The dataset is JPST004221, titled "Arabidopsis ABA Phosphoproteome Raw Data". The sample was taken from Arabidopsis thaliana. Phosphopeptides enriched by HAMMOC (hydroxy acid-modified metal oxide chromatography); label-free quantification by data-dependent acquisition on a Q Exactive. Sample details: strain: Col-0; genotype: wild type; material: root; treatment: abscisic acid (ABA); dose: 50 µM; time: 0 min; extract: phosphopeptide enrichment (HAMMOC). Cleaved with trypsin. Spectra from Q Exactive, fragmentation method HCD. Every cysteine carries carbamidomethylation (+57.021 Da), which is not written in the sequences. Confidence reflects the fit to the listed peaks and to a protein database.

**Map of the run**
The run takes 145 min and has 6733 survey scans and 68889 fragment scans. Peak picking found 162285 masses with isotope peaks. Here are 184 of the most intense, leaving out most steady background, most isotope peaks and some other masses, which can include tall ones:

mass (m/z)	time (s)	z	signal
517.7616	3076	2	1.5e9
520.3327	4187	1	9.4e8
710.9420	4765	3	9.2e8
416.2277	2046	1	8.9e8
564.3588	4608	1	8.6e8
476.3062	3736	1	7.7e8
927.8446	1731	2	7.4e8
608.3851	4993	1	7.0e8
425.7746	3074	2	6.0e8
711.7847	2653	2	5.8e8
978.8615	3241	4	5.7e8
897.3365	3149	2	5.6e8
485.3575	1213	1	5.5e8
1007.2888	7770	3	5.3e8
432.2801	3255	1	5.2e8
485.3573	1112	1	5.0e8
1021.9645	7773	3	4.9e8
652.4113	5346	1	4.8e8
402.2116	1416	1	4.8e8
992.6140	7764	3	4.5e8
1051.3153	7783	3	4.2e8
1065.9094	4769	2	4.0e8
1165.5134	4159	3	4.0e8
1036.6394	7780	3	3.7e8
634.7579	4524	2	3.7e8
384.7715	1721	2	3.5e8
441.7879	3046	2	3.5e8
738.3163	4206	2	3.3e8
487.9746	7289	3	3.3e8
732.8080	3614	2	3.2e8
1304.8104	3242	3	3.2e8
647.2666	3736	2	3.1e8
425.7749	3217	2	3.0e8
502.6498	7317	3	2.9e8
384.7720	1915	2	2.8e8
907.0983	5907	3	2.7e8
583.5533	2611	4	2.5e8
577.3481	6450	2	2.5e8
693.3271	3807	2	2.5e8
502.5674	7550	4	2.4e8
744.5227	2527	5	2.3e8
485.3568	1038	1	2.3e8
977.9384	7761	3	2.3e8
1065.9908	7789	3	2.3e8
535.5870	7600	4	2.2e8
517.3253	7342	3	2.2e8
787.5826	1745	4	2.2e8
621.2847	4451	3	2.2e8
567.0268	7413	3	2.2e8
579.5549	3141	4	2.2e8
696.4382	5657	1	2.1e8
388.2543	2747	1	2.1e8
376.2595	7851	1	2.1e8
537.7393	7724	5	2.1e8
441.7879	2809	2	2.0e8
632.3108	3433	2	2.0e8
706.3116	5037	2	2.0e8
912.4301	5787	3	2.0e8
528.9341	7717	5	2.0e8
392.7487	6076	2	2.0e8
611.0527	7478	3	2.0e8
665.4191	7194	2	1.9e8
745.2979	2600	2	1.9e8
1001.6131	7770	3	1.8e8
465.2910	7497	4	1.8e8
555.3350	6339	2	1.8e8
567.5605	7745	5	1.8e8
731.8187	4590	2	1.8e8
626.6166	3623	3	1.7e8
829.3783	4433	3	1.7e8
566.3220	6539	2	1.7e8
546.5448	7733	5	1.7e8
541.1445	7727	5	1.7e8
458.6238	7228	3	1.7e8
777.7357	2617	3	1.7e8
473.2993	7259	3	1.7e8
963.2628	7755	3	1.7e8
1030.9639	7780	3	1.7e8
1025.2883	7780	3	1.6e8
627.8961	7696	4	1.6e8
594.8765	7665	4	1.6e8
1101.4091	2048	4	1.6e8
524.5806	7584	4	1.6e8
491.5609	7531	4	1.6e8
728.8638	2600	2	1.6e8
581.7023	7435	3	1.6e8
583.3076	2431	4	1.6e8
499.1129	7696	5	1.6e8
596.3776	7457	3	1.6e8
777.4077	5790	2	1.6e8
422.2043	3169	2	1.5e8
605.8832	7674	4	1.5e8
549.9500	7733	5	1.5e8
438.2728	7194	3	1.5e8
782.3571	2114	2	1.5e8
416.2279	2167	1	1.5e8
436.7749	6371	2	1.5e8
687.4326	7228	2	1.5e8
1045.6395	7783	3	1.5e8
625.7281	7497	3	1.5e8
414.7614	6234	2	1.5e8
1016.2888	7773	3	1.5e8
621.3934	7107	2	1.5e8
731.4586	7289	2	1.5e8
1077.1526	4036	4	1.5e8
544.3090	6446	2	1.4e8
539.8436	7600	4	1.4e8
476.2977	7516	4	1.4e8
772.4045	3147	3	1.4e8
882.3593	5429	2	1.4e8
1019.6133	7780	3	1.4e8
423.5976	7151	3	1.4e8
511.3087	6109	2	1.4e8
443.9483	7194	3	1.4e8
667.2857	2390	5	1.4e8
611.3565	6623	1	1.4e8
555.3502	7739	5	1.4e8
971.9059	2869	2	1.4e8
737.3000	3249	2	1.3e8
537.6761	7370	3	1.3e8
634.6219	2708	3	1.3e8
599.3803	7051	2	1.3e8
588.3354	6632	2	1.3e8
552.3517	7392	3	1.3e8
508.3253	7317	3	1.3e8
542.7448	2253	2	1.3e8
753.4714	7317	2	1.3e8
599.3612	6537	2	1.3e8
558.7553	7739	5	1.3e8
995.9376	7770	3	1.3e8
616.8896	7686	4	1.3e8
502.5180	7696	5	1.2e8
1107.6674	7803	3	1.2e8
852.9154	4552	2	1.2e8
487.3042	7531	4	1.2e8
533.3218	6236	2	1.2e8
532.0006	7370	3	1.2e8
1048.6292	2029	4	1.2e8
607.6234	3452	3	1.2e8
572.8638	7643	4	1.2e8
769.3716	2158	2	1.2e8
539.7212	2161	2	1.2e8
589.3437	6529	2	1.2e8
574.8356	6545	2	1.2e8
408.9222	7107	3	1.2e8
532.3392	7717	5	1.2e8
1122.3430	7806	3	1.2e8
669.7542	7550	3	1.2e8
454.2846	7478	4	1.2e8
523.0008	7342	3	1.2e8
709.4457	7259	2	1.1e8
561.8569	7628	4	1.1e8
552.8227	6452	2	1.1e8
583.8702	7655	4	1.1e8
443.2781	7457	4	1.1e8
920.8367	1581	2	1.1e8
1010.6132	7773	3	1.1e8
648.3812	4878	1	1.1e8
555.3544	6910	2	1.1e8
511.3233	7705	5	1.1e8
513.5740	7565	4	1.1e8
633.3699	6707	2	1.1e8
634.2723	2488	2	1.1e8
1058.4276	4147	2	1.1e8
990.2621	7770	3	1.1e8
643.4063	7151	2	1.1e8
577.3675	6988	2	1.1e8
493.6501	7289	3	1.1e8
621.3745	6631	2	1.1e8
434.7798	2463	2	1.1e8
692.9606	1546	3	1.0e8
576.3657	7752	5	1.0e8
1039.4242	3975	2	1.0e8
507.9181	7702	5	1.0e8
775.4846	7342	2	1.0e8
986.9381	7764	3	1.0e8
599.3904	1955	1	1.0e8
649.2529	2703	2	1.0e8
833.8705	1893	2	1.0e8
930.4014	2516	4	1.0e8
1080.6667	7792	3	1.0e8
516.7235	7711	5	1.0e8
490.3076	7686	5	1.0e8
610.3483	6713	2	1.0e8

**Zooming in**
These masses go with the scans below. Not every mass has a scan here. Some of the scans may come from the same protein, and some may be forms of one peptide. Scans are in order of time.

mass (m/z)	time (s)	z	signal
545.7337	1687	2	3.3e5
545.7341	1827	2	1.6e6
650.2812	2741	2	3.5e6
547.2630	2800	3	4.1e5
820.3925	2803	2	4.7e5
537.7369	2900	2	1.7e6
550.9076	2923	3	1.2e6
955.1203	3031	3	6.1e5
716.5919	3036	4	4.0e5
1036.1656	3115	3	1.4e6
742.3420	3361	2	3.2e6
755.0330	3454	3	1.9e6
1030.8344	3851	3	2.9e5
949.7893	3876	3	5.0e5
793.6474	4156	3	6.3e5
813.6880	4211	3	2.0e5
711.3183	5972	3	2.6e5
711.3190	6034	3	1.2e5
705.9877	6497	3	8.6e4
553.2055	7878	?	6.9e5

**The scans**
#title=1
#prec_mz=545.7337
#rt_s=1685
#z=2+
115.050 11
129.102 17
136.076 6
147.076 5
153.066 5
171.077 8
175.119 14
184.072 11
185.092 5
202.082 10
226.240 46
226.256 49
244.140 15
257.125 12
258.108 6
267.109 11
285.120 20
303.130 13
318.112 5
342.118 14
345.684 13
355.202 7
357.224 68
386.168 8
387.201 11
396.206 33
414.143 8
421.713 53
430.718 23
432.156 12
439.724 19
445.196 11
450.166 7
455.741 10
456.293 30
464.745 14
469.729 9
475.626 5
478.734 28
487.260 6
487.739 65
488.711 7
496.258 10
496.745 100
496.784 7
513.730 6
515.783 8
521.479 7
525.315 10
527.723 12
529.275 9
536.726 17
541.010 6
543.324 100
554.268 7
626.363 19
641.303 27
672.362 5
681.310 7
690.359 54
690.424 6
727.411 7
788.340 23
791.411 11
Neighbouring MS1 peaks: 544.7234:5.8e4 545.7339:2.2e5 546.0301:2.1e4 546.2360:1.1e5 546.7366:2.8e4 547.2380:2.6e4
Marked peaks: 496.75 precursor-H3PO4++, 543.32 y5-H3PO4, 357.22 y3-H3PO4, 690.36 y6-H3PO4, 396.21 y7-H3PO4++, 456.29 y4-H3PO4, 641.30 y5, 788.34 y6, 285.12 b4-H2O, 439.72 y8-H3PO4++, 536.73 precursor-H2O++, 244.14 y2-H3PO4, 342.12 y2, 175.12 y1, 345.68 y6-H3PO4++, 303.13 b4, 432.16 b5-H2O, 115.05 b2, 184.07 b3-H2O, 445.20 y7++, 791.41 y7-H3PO4, 202.08 b3, 386.17 b5-CH4SO, 488.71 y8++, 450.17 b5, 554.27 y4
Putative peptide: GGSTM[Oxidation]SVLS[Phospho]R
Posterior probability: 99%
From: hypothetical protein (At4g35300, A0A178V1T0)

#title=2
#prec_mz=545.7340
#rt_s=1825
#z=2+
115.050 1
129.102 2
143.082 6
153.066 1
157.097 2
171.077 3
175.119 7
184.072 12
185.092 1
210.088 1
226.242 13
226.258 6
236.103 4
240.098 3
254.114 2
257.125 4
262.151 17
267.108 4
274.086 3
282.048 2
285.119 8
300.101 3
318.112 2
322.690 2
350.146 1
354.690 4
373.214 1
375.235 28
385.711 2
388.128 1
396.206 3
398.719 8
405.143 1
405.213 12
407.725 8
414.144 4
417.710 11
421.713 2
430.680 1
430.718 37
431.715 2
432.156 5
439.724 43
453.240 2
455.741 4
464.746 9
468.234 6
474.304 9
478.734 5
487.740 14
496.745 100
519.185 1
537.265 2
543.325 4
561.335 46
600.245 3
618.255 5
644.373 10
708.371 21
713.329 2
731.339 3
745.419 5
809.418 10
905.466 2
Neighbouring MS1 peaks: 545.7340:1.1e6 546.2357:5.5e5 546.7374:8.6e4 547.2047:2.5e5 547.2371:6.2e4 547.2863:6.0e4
Marked peaks: 496.75 precursor-H3PO4++, 561.34 y5, 439.72 y8-H3PO4++, 375.24 y3, 708.37 y6, 262.15 y2, 405.21 y7++, 184.07 b3-H3PO4, 809.42 y7, 644.37 y6-CH4SO, 474.30 y4, 285.12 b4-H3PO4, 175.12 y1, 468.23 y9-H3PO4++, 432.16 b5-H3PO4, 618.26 b7-H3PO4, 745.42 y7-CH4SO, 354.69 y6++, 543.33 y5-H2O, 396.21 y7-H2O++, 731.34 b8-H3PO4, 282.05 b3, 322.69 y6-CH4SO++, 373.21 y7-CH4SO++, 115.05 b2, 519.19 b6-H3PO4
Putative peptide: GGS[Phospho]TM[Oxidation]SVLSR
Posterior probability: 99%
From: hypothetical protein (At4g35300, A0A178V1T0)

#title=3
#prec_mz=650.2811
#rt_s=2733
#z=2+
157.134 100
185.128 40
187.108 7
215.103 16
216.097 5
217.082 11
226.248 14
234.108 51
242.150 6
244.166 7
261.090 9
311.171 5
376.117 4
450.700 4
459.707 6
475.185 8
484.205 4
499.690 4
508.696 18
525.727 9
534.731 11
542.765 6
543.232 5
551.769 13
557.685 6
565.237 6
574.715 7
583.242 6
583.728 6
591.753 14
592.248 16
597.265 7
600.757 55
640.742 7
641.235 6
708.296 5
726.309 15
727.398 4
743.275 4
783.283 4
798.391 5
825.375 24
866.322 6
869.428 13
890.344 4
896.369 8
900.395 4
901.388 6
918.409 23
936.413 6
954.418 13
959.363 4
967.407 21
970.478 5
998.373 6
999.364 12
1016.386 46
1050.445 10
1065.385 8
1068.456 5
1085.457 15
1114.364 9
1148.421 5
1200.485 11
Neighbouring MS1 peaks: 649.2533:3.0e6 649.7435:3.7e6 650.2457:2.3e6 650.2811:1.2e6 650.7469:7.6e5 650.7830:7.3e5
Marked peaks: 825.38 y7, 215.10 b2, 726.31 y6, 1085.46 y9, 954.42 y8, 1200.49 y10, 475.19 b4, 244.17 y2, 187.11 a2, 597.27 y5, 936.41 y8-H2O, 708.30 y6-H2O, 543.23 y9++, 727.40 y7-H3PO4, 376.12 internal DME
Putative peptide: VDMEVETAT[Phospho]PK
Posterior probability: 90%
Lower-ranked matches: VDMEVET[Phospho]ATPK (confidence 5%)
From: Protein EMBRYO DEFECTIVE 514 (EMB514, Q8L557)

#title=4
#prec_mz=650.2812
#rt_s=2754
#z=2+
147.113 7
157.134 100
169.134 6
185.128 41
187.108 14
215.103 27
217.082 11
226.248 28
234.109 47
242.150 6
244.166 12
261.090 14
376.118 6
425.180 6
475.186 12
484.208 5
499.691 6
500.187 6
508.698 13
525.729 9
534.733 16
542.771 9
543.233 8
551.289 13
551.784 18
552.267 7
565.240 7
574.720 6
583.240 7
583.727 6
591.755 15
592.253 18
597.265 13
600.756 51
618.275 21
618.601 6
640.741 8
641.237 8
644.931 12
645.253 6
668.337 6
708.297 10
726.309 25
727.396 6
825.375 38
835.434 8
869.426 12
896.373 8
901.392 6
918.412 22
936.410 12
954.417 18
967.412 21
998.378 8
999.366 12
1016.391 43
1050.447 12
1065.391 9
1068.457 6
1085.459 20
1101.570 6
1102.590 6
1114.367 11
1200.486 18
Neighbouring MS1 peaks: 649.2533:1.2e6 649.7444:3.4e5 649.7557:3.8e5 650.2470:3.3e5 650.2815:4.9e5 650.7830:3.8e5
Same precursor as scan 3 and at about the same time. Recurring here: that scan's y2, y5, y6, y7, y8, y9, y9++ and y10.
Marked peaks: 825.38 y7, 215.10 b2, 726.31 y6, 1085.46 y9, 1200.49 y10, 954.42 y8, 187.11 a2, 597.27 y5, 936.41 y8-H2O, 244.17 y2, 475.19 b4, 708.30 y6-H2O, 543.23 y9++, 147.11 y1, 727.40 y7-H3PO4, 425.18 y3, 376.12 internal DME
Putative peptide: VDMEVETAT[Phospho]PK
Posterior probability: 98%
From: Protein EMBRYO DEFECTIVE 514 (EMB514, Q8L557)

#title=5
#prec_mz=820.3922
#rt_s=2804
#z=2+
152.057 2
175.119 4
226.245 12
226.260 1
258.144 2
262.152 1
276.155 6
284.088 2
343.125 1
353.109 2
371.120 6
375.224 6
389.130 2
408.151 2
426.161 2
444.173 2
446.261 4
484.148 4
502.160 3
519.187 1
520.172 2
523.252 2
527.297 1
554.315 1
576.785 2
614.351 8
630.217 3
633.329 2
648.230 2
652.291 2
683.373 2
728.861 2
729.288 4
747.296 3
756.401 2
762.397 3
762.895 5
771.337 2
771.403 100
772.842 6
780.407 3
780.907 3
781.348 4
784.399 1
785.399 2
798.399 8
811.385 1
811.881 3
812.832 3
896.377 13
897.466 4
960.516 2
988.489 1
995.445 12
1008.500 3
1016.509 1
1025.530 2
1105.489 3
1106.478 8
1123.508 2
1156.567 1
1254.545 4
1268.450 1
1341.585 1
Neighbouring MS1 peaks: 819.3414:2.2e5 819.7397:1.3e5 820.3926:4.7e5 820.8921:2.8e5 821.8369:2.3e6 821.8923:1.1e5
Marked peaks: 771.40 precursor-H3PO4++, 781.35 y6-H2O, 175.12 y1, 811.88 precursor-NH3++, 652.29 y5, 576.79 y10-H3PO4++, 756.40 a6, 633.33 y11-H3PO4++, 527.30 b4, 784.40 b6, 554.32 y5-H3PO4, 988.49 b8, 811.39 precursor-H2O++
Putative peptide: IYLHQEGFPGS[Phospho]RR
Posterior probability: 99%
From: hypothetical protein (At4g35300, A0A178V1T0)

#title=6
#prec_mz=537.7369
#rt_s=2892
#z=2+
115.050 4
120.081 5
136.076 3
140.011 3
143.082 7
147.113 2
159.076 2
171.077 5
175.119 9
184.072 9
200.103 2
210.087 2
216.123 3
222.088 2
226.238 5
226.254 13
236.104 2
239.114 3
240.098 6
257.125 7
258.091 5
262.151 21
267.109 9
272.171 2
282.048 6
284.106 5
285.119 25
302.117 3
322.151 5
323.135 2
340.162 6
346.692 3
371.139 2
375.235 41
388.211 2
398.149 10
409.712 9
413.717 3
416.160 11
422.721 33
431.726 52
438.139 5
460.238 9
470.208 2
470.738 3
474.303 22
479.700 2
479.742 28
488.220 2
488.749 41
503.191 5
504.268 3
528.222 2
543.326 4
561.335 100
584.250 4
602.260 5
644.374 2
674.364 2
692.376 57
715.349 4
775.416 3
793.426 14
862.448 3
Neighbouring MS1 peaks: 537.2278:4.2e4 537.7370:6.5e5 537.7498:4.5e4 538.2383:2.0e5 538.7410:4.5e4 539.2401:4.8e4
Against scan 2, the neutral mass is about 15.99 Da lighter. The peaks in common include that scan's b2, b3, y1, y2, y3, y4 and y5. Shifted by that mass, divided by the ion's charge: that scan's y6 to 692.38, y6++ to 346.69, y7 to 793.43.
Marked peaks: 561.34 y5, 692.38 y6, 431.73 y8-H3PO4++, 488.75 precursor-H3PO4++, 375.24 y3, 285.12 b4-H3PO4, 474.30 y4, 262.15 y2, 793.43 y7, 416.16 b5-H3PO4, 175.12 y1, 460.24 y9-H3PO4++, 184.07 b3-H3PO4, 282.05 b3, 503.19 b6-H3PO4, 602.26 b7-H3PO4, 115.05 b2, 715.35 b8-H3PO4, 543.33 y5-H2O, 862.45 y8-H3PO4, 346.69 y6++, 775.42 y7-H2O, 388.21 y7-H2O++, 674.36 y6-H2O
Putative peptide: GGS[Phospho]TMSVLSR
Posterior probability: 99%
From: hypothetical protein (At4g35300, A0A178V1T0)

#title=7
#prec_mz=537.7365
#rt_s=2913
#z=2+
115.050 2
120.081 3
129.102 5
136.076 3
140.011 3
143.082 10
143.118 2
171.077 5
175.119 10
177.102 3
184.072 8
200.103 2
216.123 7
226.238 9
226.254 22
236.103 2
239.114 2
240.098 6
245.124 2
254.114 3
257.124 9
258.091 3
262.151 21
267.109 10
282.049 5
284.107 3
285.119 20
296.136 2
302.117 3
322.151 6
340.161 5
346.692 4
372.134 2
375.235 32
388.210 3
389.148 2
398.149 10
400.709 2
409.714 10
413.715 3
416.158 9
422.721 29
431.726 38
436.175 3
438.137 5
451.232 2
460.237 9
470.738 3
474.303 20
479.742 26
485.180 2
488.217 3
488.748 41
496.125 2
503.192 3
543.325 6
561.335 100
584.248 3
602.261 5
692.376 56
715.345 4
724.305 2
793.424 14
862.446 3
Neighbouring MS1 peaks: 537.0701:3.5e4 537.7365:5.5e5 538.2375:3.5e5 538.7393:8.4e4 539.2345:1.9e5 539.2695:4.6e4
The same precursor as scan 6 and at about the same time. Recurring here: that scan's y1, y2, y3, y4, y5, y6, y6++ and y7.
Marked peaks: 561.34 y5, 692.38 y6, 488.75 precursor-H3PO4++, 431.73 y8-H3PO4++, 375.24 y3, 262.15 y2, 285.12 b4-H3PO4, 474.30 y4, 793.42 y7, 175.12 y1, 416.16 b5-H3PO4, 460.24 y9-H3PO4++, 184.07 b3-H3PO4, 543.33 y5-H2O, 602.26 b7-H3PO4, 282.05 b3, 715.35 b8-H3PO4, 346.69 y6++, 862.45 y8-H3PO4, 503.19 b6-H3PO4, 388.21 y7-H2O++, 115.05 b2, 496.13 b5-H2O, 245.12 y2-NH3
Putative peptide: GGS[Phospho]TMSVLSR
Posterior probability: 99%
From: hypothetical protein (At4g35300, A0A178V1T0)

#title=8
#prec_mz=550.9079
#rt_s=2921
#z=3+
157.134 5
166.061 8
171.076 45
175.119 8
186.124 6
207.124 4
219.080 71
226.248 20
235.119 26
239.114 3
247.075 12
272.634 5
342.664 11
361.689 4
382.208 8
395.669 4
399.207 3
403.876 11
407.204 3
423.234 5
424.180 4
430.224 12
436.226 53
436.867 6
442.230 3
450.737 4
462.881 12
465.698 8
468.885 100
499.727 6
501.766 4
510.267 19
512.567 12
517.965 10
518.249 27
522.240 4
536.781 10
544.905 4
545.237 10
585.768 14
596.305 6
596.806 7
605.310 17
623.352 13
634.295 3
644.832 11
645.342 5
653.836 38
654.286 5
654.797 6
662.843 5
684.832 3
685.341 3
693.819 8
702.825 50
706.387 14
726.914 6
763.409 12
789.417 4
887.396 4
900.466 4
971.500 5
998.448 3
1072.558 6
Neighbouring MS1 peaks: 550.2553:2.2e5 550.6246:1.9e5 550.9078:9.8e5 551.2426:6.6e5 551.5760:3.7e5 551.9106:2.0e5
Marked peaks: 468.89 y12+++, 219.08 a2, 702.83 y12++, 653.84 y12-H3PO4++, 518.25 precursor-H3PO4+++, 235.12 internal PH, 510.27 y4, 605.31 y11-H3PO4++, 706.39 y6-H3PO4, 585.77 y10++, 623.35 y5, 512.57 y13+++, 247.08 b2, 763.41 y7-H3PO4, 545.24 precursor-NH3+++, 536.78 y10-H3PO4++, 175.12 y1, 382.21 y7-H3PO4++, 465.70 b9-H3PO4++, 693.82 y12-H2O++, 499.73 y8++, 1072.56 y10-H3PO4, 971.50 y9-H3PO4, 423.23 y3, 900.47 y8-H3PO4, 544.91 precursor-H2O+++, 450.74 y8-H3PO4++, 424.18 b8++, 395.67 b7++, 522.24 b10-H3PO4++, 207.12 internal PH-CO, 239.11 internal HT, 407.20 internal PHTA, 998.45 y8
Putative peptide: DMPHTAHGT[Phospho]LSTFR
Posterior probability: 99%
From: hypothetical protein (At4g35300, A0A178V1T0)

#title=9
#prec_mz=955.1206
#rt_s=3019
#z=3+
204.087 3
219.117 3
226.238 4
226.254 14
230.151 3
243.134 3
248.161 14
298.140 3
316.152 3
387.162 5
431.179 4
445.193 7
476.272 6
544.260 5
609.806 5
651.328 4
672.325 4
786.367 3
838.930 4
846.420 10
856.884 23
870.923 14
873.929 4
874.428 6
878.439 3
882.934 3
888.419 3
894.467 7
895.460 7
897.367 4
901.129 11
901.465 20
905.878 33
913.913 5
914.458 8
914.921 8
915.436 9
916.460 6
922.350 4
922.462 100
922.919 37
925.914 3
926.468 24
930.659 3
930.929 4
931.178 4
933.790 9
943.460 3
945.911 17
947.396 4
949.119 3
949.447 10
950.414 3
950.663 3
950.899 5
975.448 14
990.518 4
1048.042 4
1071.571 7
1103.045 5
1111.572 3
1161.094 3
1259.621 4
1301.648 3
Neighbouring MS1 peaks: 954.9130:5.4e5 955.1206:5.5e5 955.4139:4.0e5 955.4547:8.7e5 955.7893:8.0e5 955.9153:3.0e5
Marked peaks: 922.46 precursor-H3PO4+++, 926.47 y17-H3PO4++, 975.45 y17++, 248.16 y2, 949.45 precursor-NH3+++, 846.42 y8, 933.79 precursor-CH4SO+++, 914.46 b8, 1071.57 y10, 445.19 b4, 476.27 y4, 544.26 b5, 609.81 y11++, 1259.62 b23-H3PO4++, 651.33 y12-H3PO4++, 431.18 internal SDEV, 672.33 b6, 990.52 y18-H3PO4++, 1111.57 y20-H3PO4++, 888.42 y23+++, 316.15 b3, 786.37 b7, 1301.65 y12-H3PO4, 949.12 precursor-H2O+++, 230.15 y2-H2O, 298.14 b3-H2O, 1161.09 y21-H3PO4++
Putative peptide: LSDEVQNKPPEQVT[Phospho]M[Oxidation]PKPGTDVETK
Posterior probability: 99%
From: Calcium-dependent protein kinase 1 (CPK1, Q06850)

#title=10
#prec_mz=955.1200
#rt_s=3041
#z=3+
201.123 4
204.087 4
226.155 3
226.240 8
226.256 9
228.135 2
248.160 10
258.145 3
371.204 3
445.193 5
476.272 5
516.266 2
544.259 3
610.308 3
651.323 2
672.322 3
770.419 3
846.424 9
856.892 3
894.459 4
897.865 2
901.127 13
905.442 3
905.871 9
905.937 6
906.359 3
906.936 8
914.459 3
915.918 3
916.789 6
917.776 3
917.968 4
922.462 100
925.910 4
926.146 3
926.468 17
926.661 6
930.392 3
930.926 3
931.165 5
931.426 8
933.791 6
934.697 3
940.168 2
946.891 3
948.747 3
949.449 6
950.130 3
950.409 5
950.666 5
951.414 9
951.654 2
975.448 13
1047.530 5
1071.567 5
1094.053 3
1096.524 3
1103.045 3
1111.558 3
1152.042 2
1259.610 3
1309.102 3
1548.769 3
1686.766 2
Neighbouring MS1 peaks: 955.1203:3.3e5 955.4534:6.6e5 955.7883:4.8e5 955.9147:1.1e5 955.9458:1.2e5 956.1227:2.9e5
Same precursor as scan 9 and at about the same time. Shared peaks include scan 9's b5, b6, b8, y2, y4, y8, y10 and y17++.
Marked peaks: 922.46 precursor-H3PO4+++, 926.47 y17-H3PO4++, 975.45 y17++, 248.16 y2, 846.42 y8, 933.79 precursor-CH4SO+++, 949.45 precursor-NH3+++, 1071.57 y10, 445.19 b4, 476.27 y4, 1047.53 y19-H3PO4++, 201.12 b2, 610.31 b11-H2O++, 914.46 b8, 1096.52 y19++, 1259.61 b23-H3PO4++, 544.26 b5, 226.16 internal KP, 371.20 internal QNK, 672.32 b6, 1111.56 y20-H3PO4++, 516.27 a5, 651.32 y12-H3PO4++, 1152.04 y20-NH3++, 228.14 internal VQ
Putative peptide: LSDEVQNKPPEQVT[Phospho]M[Oxidation]PKPGTDVETK
Posterior probability: 90%
From: Calcium-dependent protein kinase 1 (CPK1, Q06850)

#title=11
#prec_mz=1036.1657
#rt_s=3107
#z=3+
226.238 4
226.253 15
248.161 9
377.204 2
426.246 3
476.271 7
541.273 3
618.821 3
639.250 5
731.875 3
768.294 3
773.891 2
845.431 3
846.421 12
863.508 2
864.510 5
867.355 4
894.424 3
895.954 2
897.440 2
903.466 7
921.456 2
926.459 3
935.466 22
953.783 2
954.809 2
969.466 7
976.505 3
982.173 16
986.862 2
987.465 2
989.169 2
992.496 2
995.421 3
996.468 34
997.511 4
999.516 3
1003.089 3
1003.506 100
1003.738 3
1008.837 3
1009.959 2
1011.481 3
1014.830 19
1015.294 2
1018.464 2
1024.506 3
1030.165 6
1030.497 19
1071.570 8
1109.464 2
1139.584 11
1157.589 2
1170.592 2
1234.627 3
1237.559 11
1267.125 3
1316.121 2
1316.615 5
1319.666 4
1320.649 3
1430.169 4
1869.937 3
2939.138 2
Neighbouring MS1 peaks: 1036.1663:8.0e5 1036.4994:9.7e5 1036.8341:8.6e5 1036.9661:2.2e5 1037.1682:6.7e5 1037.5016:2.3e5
Against scan 9, the neutral mass is about 243.14 Da heavier. Recurring here: that scan's y2, y4, y8 and y10.
Marked peaks: 1003.51 precursor-H3PO4+++, 935.47 y17++, 1030.50 precursor-NH3+++, 1014.83 precursor-CH4SO+++, 846.42 y8, 1237.56 b10, 1139.58 b10-H3PO4, 248.16 y2, 1071.57 y10, 969.47 b17-H3PO4++, 476.27 y4, 903.47 y17-CH4SO++, 1030.17 precursor-H2O+++, 639.25 b5, 1316.62 b11-H2O, 1319.67 y12, 867.36 b7, 1430.17 b25++, 995.42 b8, 1234.63 y22++, 926.46 y17-H2O++, 1267.13 b23-H3PO4++, 1869.94 y17, 618.82 b11-H3PO4++, 426.25 b4-H3PO4, 1011.48 b9-H3PO4, 541.27 b5-H3PO4, 999.52 y18++, 768.29 b6, 894.42 b15++, 845.43 b15-H3PO4++, 731.88 b13-H3PO4++, 1018.46 b17++, 1109.46 b9, 1009.96 b17-NH3++, 377.20 y3, 1316.12 b23++, 773.89 y14++, 895.95 b16-H3PO4++, 897.44 b8-H3PO4
Putative peptide: SRLS[Phospho]DEVQNKPPEQVTM[Oxidation]PKPGTDVETK
Posterior probability: 65%
Lower-ranked matches: S[Phospho]RLSDEVQNKPPEQVTM[Oxidation]PKPGTDVETK (confidence 35%)
From: Calcium-dependent protein kinase 1 (CPK1, Q06850)

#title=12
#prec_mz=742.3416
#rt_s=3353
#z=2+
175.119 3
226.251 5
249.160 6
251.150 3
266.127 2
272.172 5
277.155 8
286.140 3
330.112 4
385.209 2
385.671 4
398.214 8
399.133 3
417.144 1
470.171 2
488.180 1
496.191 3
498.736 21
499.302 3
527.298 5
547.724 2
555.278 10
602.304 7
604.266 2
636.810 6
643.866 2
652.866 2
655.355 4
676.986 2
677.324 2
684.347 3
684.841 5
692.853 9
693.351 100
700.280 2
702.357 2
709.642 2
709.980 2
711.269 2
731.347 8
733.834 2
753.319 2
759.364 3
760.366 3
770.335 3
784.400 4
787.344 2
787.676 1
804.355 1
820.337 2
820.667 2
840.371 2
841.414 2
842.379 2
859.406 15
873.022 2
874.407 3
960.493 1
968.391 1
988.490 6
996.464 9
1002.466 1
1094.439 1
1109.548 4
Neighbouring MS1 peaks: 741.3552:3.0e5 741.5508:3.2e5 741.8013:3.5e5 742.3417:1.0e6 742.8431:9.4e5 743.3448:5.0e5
Relative to scan 5, the neutral mass is about 156.10 Da lighter. Shared peaks include that scan's b4, b6, b8 and y1. Shifted by that mass: scan 5's y5 to 496.19 (y4 here).
Marked peaks: 693.35 precursor-H3PO4++, 498.74 y9-H3PO4++, 859.41 y8-H3PO4, 555.28 y10-H3PO4++, 996.46 y9-H3PO4, 398.21 y4-H3PO4, 731.35 y7-H3PO4, 277.16 b2, 602.30 y6-H3PO4, 249.16 a2, 988.49 b8, 636.81 y11-H3PO4++, 527.30 b4, 1109.55 y10-H3PO4, 655.36 b5, 784.40 b6, 175.12 y1, 496.19 y4, 251.15 internal LH, 499.30 a4, 547.72 y9++, 604.27 y10++, 266.13 internal HQ, 700.28 y6, 841.41 b7, 1094.44 y9, 960.49 a8
Putative peptide: IYLHQEGFPGS[Phospho]R
Posterior probability: 99%
From: hypothetical protein (At4g35300, A0A178V1T0)

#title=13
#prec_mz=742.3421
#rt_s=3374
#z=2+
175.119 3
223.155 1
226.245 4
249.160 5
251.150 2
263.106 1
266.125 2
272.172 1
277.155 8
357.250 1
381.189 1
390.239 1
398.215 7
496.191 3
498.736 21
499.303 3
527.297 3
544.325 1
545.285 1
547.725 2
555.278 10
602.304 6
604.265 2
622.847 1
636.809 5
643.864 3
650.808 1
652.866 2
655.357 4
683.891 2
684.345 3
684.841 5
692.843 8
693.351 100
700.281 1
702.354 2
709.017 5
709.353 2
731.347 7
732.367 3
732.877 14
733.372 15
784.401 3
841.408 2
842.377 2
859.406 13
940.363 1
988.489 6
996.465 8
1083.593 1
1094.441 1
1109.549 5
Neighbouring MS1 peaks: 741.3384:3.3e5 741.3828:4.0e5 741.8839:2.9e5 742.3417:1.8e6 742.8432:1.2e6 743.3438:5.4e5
The same precursor as scan 12 and at about the same time. Shared peaks include that scan's b6, b8, y1, y4, y6, y9, y9++ and y10++.
Marked peaks: 693.35 precursor-H3PO4++, 498.74 y9-H3PO4++, 859.41 y8-H3PO4, 555.28 y10-H3PO4++, 996.47 y9-H3PO4, 277.16 b2, 731.35 y7-H3PO4, 398.22 y4-H3PO4, 602.30 y6-H3PO4, 988.49 b8, 249.16 a2, 636.81 y11-H3PO4++, 1109.55 y10-H3PO4, 655.36 b5, 527.30 b4, 496.19 y4, 499.30 a4, 175.12 y1, 784.40 b6, 251.15 internal LH, 547.73 y9++, 604.27 y10++, 266.13 internal HQ, 545.29 y5-H3PO4, 700.28 y6, 223.16 internal LH-CO, 1094.44 y9, 390.24 b3, 940.36 y8-NH3
Putative peptide: IYLHQEGFPGS[Phospho]R
Posterior probability: 99%
From: hypothetical protein (At4g35300, A0A178V1T0)

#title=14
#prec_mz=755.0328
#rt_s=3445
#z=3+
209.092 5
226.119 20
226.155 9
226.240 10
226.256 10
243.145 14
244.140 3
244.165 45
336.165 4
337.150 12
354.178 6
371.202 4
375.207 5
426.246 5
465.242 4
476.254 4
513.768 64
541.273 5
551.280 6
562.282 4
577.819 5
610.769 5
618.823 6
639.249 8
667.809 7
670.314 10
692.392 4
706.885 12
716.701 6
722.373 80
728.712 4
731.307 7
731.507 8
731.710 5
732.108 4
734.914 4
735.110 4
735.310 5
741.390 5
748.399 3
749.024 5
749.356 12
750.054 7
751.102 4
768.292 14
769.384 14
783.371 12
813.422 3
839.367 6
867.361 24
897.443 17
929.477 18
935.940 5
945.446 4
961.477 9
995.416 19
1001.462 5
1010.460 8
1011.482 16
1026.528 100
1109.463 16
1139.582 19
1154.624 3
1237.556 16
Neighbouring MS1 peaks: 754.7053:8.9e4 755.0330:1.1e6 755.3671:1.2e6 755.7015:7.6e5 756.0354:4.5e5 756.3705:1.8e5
Marked peaks: 1026.53 y9, 722.37 precursor-H3PO4+++, 513.77 y9++, 244.17 y2, 867.36 b7, 995.42 b8, 1139.58 b10-H3PO4, 929.48 y8, 897.44 b8-H3PO4, 1237.56 b10, 1011.48 b9-H3PO4, 1109.46 b9, 243.15 internal NK, 768.29 b6, 769.38 b7-H3PO4, 749.36 precursor-NH3+++, 670.31 b6-H3PO4, 226.16 y2-H2O, 961.48 b17-H3PO4++, 639.25 b5, 1010.46 b17++, 667.81 b11++, 618.82 b11-H3PO4++, 551.28 internal PPEQV, 839.37 a7, 577.82 y10++, 426.25 b4-H3PO4, 541.27 b5-H3PO4, 375.21 y3, 935.94 b16-H2O++, 749.02 precursor-H2O+++, 1001.46 b17-H2O++, 610.77 b10-NH3++, 465.24 y8++, 476.25 y4, 371.20 internal QNK, 748.40 y13++, 1154.62 y10, 244.14 b2
Putative peptide: SRLS[Phospho]DEVQNKPPEQVTMPK
Posterior probability: 55%
Lower-ranked matches: S[Phospho]RLSDEVQNKPPEQVTMPK (confidence 40%)
From: Calcium-dependent protein kinase 1 (CPK1, Q06850)

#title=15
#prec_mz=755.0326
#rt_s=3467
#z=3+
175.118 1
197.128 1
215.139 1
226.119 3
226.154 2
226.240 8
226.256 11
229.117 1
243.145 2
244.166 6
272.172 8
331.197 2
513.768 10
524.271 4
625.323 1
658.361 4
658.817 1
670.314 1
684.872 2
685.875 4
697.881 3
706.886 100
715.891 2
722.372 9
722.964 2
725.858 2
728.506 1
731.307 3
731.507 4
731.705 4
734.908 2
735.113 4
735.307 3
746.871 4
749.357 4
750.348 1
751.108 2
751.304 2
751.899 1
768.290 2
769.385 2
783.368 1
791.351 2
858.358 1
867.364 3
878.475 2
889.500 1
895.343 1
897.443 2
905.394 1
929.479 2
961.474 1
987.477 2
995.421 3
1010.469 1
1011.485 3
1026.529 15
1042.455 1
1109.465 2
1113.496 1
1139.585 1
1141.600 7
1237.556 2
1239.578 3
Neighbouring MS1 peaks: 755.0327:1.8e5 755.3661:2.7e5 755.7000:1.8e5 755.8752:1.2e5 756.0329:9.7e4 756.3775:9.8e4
Marked peaks: 1026.53 y9, 513.77 y9++, 722.37 precursor-H3PO4+++, 244.17 y2, 749.36 precursor-NH3+++, 867.36 b7, 1011.49 b9-H3PO4, 995.42 b8, 1109.47 b9, 897.44 b8-H3PO4, 769.39 b7-H3PO4, 226.15 y2-H2O, 768.29 b6, 929.48 y8, 1237.56 b10, 1010.47 b17++, 1139.59 b10-H3PO4, 961.47 b17-H3PO4++, 670.31 b6-H3PO4
Putative peptide: S[Phospho]RLSDEVQNKPPEQVTMPK
Posterior probability: 80%
Lower-ranked matches: SRLS[Phospho]DEVQNKPPEQVTMPK (confidence 10%)
From: Calcium-dependent protein kinase 1 (CPK1, Q06850)

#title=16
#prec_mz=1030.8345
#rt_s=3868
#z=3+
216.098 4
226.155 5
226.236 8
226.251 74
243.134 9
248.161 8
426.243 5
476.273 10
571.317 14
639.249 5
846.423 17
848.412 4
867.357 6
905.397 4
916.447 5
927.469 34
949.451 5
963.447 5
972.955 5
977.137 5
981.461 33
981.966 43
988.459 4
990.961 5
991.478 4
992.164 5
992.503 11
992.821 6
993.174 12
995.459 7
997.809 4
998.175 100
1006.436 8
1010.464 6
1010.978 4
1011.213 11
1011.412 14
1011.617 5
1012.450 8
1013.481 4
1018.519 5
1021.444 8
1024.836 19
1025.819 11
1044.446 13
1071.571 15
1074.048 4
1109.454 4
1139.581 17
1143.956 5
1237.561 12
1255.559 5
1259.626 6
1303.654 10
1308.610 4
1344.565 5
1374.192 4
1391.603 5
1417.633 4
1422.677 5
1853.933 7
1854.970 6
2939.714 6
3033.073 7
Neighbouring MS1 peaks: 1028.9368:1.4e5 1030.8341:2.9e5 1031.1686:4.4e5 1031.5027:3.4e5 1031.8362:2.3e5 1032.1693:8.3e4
Relative to scan 9, the neutral mass is about 227.14 Da heavier. Shared peaks include scan 9's y2, y4, y8 and y10.
Marked peaks: 998.18 precursor-H3PO4+++, 927.47 y17++, 1024.84 precursor-H2O+++, 846.42 y8, 1139.58 b10-H3PO4, 1071.57 y10, 1237.56 b10, 1303.65 y12, 476.27 y4, 248.16 y2, 1853.93 y17, 1010.46 b17++, 867.36 b7, 639.25 b5, 426.24 b4-H3PO4, 1109.45 b9, 1074.05 b19-H3PO4++
Putative peptide: S[Phospho]RLSDEVQNKPPEQVTMPKPGTDVETK
Posterior probability: 80%
Lower-ranked matches: SRLS[Phospho]DEVQNKPPEQVTMPKPGTDVETK (confidence 10%)
From: Calcium-dependent protein kinase 1 (CPK1, Q06850)

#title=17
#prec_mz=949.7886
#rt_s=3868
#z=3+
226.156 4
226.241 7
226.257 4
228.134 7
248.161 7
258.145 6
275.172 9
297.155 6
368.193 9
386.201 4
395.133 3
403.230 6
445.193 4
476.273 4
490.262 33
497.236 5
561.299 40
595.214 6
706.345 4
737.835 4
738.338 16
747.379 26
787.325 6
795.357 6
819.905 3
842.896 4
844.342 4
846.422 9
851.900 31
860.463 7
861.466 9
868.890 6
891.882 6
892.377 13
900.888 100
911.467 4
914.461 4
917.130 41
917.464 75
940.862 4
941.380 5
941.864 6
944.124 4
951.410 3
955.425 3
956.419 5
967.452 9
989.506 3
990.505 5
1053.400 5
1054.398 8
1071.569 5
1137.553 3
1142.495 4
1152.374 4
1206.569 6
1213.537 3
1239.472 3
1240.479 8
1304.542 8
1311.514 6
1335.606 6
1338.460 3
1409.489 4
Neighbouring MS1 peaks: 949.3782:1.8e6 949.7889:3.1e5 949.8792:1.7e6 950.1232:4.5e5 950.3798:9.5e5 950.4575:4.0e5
Relative to scan 10, this peptide measures about 15.99 Da lighter. Recurring here: scan 10's b4, b8, y2, y4, y8 and y10. Shifted by that mass, divided by the ion's charge: that scan's y17++ to 967.45.
Marked peaks: 917.46 precursor-H3PO4+++ 13C, 917.13 precursor-H3PO4+++, 846.42 y8, 967.45 y17++, 248.16 y2, 1071.57 y10, 445.19 b4, 914.46 b8, 476.27 y4, 1137.55 b21-H3PO4++
Putative peptide: LSDEVQNKPPEQVT[Phospho]MPKPGTDVETK
Posterior probability: 90%
From: Calcium-dependent protein kinase 1 (CPK1, Q06850)

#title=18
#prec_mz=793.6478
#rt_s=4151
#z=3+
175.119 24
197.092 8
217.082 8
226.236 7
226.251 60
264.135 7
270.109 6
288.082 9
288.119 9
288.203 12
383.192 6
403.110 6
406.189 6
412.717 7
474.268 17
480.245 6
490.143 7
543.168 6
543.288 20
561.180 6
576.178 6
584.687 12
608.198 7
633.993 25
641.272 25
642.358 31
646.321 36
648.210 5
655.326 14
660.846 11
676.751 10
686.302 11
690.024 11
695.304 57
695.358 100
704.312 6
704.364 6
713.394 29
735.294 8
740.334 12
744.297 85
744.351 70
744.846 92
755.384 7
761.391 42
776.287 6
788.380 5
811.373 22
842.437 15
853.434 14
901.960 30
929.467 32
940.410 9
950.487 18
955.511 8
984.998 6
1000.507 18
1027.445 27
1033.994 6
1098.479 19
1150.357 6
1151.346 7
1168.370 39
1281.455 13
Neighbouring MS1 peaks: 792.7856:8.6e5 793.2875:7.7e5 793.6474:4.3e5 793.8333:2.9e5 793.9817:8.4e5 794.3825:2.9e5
Marked peaks: 1168.37 b12, 929.47 y9-H3PO4, 642.36 y6-H3PO4, 713.39 y7-H3PO4, 1027.45 y9, 641.27 y5, 175.12 y1, 811.37 y7, 543.29 y5-H3PO4, 1098.48 y10, 1000.51 y10-H3PO4, 474.27 y4, 842.44 y8-H3PO4, 1281.46 b13, 288.20 y2, 740.33 y6, 940.41 y8, 288.08 b3, 288.12 internal ASE, 1151.35 b12-NH3, 490.14 b5, 543.17 b6-H2O, 403.11 b4, 1150.36 b12-H2O, 406.19 y7++, 561.18 b6, 270.11 internal ASE-H2O, 648.21 b7
Putative peptide: DGDDSASM[Oxidation]SNGDIASEAVS[Phospho]GELR
Posterior probability: 99%
From: Calcium-dependent protein kinase 1 (CPK1, Q06850)

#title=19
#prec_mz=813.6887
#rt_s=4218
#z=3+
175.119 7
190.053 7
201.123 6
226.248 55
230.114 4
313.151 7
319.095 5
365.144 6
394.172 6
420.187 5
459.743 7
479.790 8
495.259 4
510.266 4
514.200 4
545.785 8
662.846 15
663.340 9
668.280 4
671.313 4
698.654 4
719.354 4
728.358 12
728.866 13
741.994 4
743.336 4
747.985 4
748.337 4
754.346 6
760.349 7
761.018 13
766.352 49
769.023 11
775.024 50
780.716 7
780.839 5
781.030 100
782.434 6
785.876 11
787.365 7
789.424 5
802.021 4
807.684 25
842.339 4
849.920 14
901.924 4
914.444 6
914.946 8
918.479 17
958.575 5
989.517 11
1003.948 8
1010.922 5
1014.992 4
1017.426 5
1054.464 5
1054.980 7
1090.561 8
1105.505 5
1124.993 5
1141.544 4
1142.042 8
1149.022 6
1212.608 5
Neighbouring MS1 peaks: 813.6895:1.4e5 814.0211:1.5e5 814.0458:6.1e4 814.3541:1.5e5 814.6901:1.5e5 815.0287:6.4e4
Marked peaks: 781.03 precursor-H3PO4+++, 807.68 precursor-H2O+++, 918.48 y8, 662.85 y12++, 849.92 y15++, 728.87 y13++ 13C, 728.36 y13++, 785.88 y14++, 989.52 y9, 1090.56 y10, 914.95 y16++ 13C, 545.79 y10++, 459.74 y8++, 175.12 y1, 914.44 y16++, 780.84 b14-H3PO4++, 1054.46 y18-H2O++, 510.27 y4, 719.35 y13-H2O++, 514.20 b5-H3PO4, 495.26 y9++
Putative peptide: [Gln->pyro-Glu]-QTTS[Phospho]MEKDMPHTAHGTLSTFR
Posterior probability: 50%
Lower-ranked matches: [Gln->pyro-Glu]-QT[Phospho]TSMEKDMPHTAHGTLSTFR (confidence 25%); [Gln->pyro-Glu]-QTT[Phospho]SMEKDMPHTAHGTLSTFR (confidence 20%)
From: hypothetical protein (At4g35300, A0A178V1T0)

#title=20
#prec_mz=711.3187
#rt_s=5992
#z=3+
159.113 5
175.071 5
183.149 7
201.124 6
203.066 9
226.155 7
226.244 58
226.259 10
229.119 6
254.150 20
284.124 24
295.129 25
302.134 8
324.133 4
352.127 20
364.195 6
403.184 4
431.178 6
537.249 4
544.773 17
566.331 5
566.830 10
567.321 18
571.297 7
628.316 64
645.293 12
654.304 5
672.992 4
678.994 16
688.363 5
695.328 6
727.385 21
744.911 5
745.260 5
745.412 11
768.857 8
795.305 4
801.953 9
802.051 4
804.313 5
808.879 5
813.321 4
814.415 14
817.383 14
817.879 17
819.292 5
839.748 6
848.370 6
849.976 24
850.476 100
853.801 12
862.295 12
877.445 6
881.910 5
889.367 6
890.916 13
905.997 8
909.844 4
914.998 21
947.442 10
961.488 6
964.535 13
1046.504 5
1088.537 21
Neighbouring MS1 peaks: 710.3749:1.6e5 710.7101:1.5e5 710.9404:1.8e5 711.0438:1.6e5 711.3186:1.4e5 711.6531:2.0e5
Marked peaks: 628.32 y6, 727.39 y7, 352.13 b3, 254.15 b3-H3PO4, 817.88 b16-H3PO4++, 814.42 y8, 817.38 y15++, 890.92 y16++, 768.86 y14++, 571.30 y5, 961.49 y9, 364.20 y7++, 654.30 b12-H3PO4++, 881.91 b17-H3PO4++, 808.88 y15-NH3++, 324.13 a3, 537.25 b10-H3PO4++
Putative peptide: S[Phospho]ALFPHFGSM[Oxidation]FSVGGNQPR
Posterior probability: 99%
From: hypothetical protein (At4g35300, A0A178V1T0)

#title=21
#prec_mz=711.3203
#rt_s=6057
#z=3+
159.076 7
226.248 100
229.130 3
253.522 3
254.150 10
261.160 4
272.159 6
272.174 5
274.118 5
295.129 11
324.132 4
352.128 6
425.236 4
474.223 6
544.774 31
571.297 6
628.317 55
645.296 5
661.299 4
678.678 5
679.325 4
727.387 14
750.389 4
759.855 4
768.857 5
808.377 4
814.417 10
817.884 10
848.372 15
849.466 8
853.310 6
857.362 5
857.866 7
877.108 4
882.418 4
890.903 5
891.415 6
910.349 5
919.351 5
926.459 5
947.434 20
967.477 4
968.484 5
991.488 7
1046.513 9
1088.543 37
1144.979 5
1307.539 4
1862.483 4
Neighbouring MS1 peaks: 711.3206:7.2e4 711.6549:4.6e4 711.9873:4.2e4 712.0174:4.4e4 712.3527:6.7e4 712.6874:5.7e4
The same precursor as scan 20. A modification may sit on another residue here, which would move the fragments between the two sites. Shared peaks include scan 20's y5, y6, y7 and y8.
Marked peaks: 628.32 y6, 848.37 y15-H2O++, 727.39 y7, 817.88 b16-H3PO4++, 254.15 b3-H2O, 814.42 y8, 159.08 b2, 857.87 b16-H2O++, 571.30 y5, 272.16 b3, 857.36 y15++, 926.46 b9-H3PO4, 272.17 y2, 759.86 y14-H3PO4++, 808.38 y15-H3PO4++
Putative peptide: SALFPHFGS[Phospho]M[Oxidation]FSVGGNQPR
Posterior probability: 95%
From: hypothetical protein (At4g35300, A0A178V1T0)

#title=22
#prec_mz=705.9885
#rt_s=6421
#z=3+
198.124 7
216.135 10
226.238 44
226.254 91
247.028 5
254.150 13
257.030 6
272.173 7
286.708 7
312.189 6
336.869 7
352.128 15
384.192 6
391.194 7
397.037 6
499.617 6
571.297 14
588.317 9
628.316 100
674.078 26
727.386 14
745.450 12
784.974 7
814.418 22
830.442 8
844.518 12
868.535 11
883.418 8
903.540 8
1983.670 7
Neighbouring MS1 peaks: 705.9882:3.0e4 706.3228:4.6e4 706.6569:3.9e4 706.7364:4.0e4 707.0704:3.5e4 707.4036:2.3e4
Compared with scan 20, this peptide measures about 15.99 Da lighter. Recurring here: that scan's b3, y5, y6, y7 and y8.
Marked peaks: 628.32 y6, 814.42 y8, 352.13 b3, 571.30 y5, 727.39 y7, 254.15 b3-H3PO4, 272.17 y2
Putative peptide: S[Phospho]ALFPHFGSMFSVGGNQPR
Posterior probability: 90%
From: hypothetical protein (At4g35300, A0A178V1T0)

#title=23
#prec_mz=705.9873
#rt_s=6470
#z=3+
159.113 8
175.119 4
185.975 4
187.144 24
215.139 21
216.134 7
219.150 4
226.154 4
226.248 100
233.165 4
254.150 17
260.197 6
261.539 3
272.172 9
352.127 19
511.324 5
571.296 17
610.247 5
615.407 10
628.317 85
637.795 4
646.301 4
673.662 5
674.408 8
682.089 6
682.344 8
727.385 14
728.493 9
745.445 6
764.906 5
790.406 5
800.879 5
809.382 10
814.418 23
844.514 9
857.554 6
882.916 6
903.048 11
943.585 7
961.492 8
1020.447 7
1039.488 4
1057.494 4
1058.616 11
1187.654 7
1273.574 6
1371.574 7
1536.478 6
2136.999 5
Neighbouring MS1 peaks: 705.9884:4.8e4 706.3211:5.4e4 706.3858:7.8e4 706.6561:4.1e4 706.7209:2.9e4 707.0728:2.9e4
The same precursor as scan 22. Recurring here: scan 22's b3, y2, y5, y6, y7 and y8.
Marked peaks: 628.32 y6, 814.42 y8, 352.13 b3, 254.15 b3-H3PO4, 571.30 y5, 727.39 y7, 809.38 y15++, 272.17 y2, 961.49 y9, 882.92 y16++, 1057.49 b10-H3PO4, 175.12 y1, 646.30 b12-H3PO4++
Putative peptide: S[Phospho]ALFPHFGSMFSVGGNQPR
Posterior probability: 99%
From: hypothetical protein (At4g35300, A0A178V1T0)

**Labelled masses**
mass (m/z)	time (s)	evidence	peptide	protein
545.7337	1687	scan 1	GGSTM[Oxidation]SVLS[Phospho]R	hypothetical protein (A0A178V1T0)
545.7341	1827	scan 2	GGS[Phospho]TM[Oxidation]SVLSR	hypothetical protein (A0A178V1T0)
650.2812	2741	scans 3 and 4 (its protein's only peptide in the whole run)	VDMEVETAT[Phospho]PK	EMB514 (rests on one peptide)
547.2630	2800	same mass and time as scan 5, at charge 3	IYLHQEGFPGS[Phospho]RR	hypothetical protein (A0A178V1T0)
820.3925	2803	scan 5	IYLHQEGFPGS[Phospho]RR	hypothetical protein (A0A178V1T0)
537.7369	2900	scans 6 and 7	GGS[Phospho]TMSVLSR	hypothetical protein (A0A178V1T0)
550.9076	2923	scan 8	DMPHTAHGT[Phospho]LSTFR	hypothetical protein (A0A178V1T0)
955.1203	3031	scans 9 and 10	LSDEVQNKPPEQVT[Phospho]M[Oxidation]PKPGTDVETK	CPK1
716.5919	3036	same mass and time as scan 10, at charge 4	LSDEVQNKPPEQVT[Phospho]M[Oxidation]PKPGTDVETK	CPK1
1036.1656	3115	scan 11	SRLS[Phospho]DEVQNKPPEQVTM[Oxidation]PKPGTDVETK (site uncertain)	CPK1
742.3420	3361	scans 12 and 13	IYLHQEGFPGS[Phospho]R	hypothetical protein (A0A178V1T0)
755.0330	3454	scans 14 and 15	S[Phospho]RLSDEVQNKPPEQVTMPK (site uncertain)	CPK1
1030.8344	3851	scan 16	S[Phospho]RLSDEVQNKPPEQVTMPKPGTDVETK (site uncertain)	CPK1
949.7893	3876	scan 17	LSDEVQNKPPEQVT[Phospho]MPKPGTDVETK	CPK1
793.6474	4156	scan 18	DGDDSASM[Oxidation]SNGDIASEAVS[Phospho]GELR	CPK1
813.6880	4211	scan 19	[Gln->pyro-Glu]-QTTS[Phospho]MEKDMPHTAHGTLSTFR (site uncertain)	hypothetical protein (A0A178V1T0)
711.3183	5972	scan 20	S[Phospho]ALFPHFGSM[Oxidation]FSVGGNQPR	hypothetical protein (A0A178V1T0)
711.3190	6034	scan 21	SALFPHFGS[Phospho]M[Oxidation]FSVGGNQPR	hypothetical protein (A0A178V1T0)
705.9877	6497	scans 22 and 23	S[Phospho]ALFPHFGSMFSVGGNQPR	hypothetical protein (A0A178V1T0)
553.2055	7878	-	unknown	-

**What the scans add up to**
- Scans 1, 2, 5, 6, 7, 8, 12, 13, 19, 20, 21, 22 and 23: 6 peptides of hypothetical protein (At4g35300, A0A178V1T0). These scans cover residues 275-284, 319-337, 373-393 and 438-450 of its 739 residues.
- Scans 9, 10, 11, 14, 15, 16, 17 and 18: 4 peptides of Calcium-dependent protein kinase 1 (CPK1, Q06850). These scans cover residues 26-75 of its 610 residues.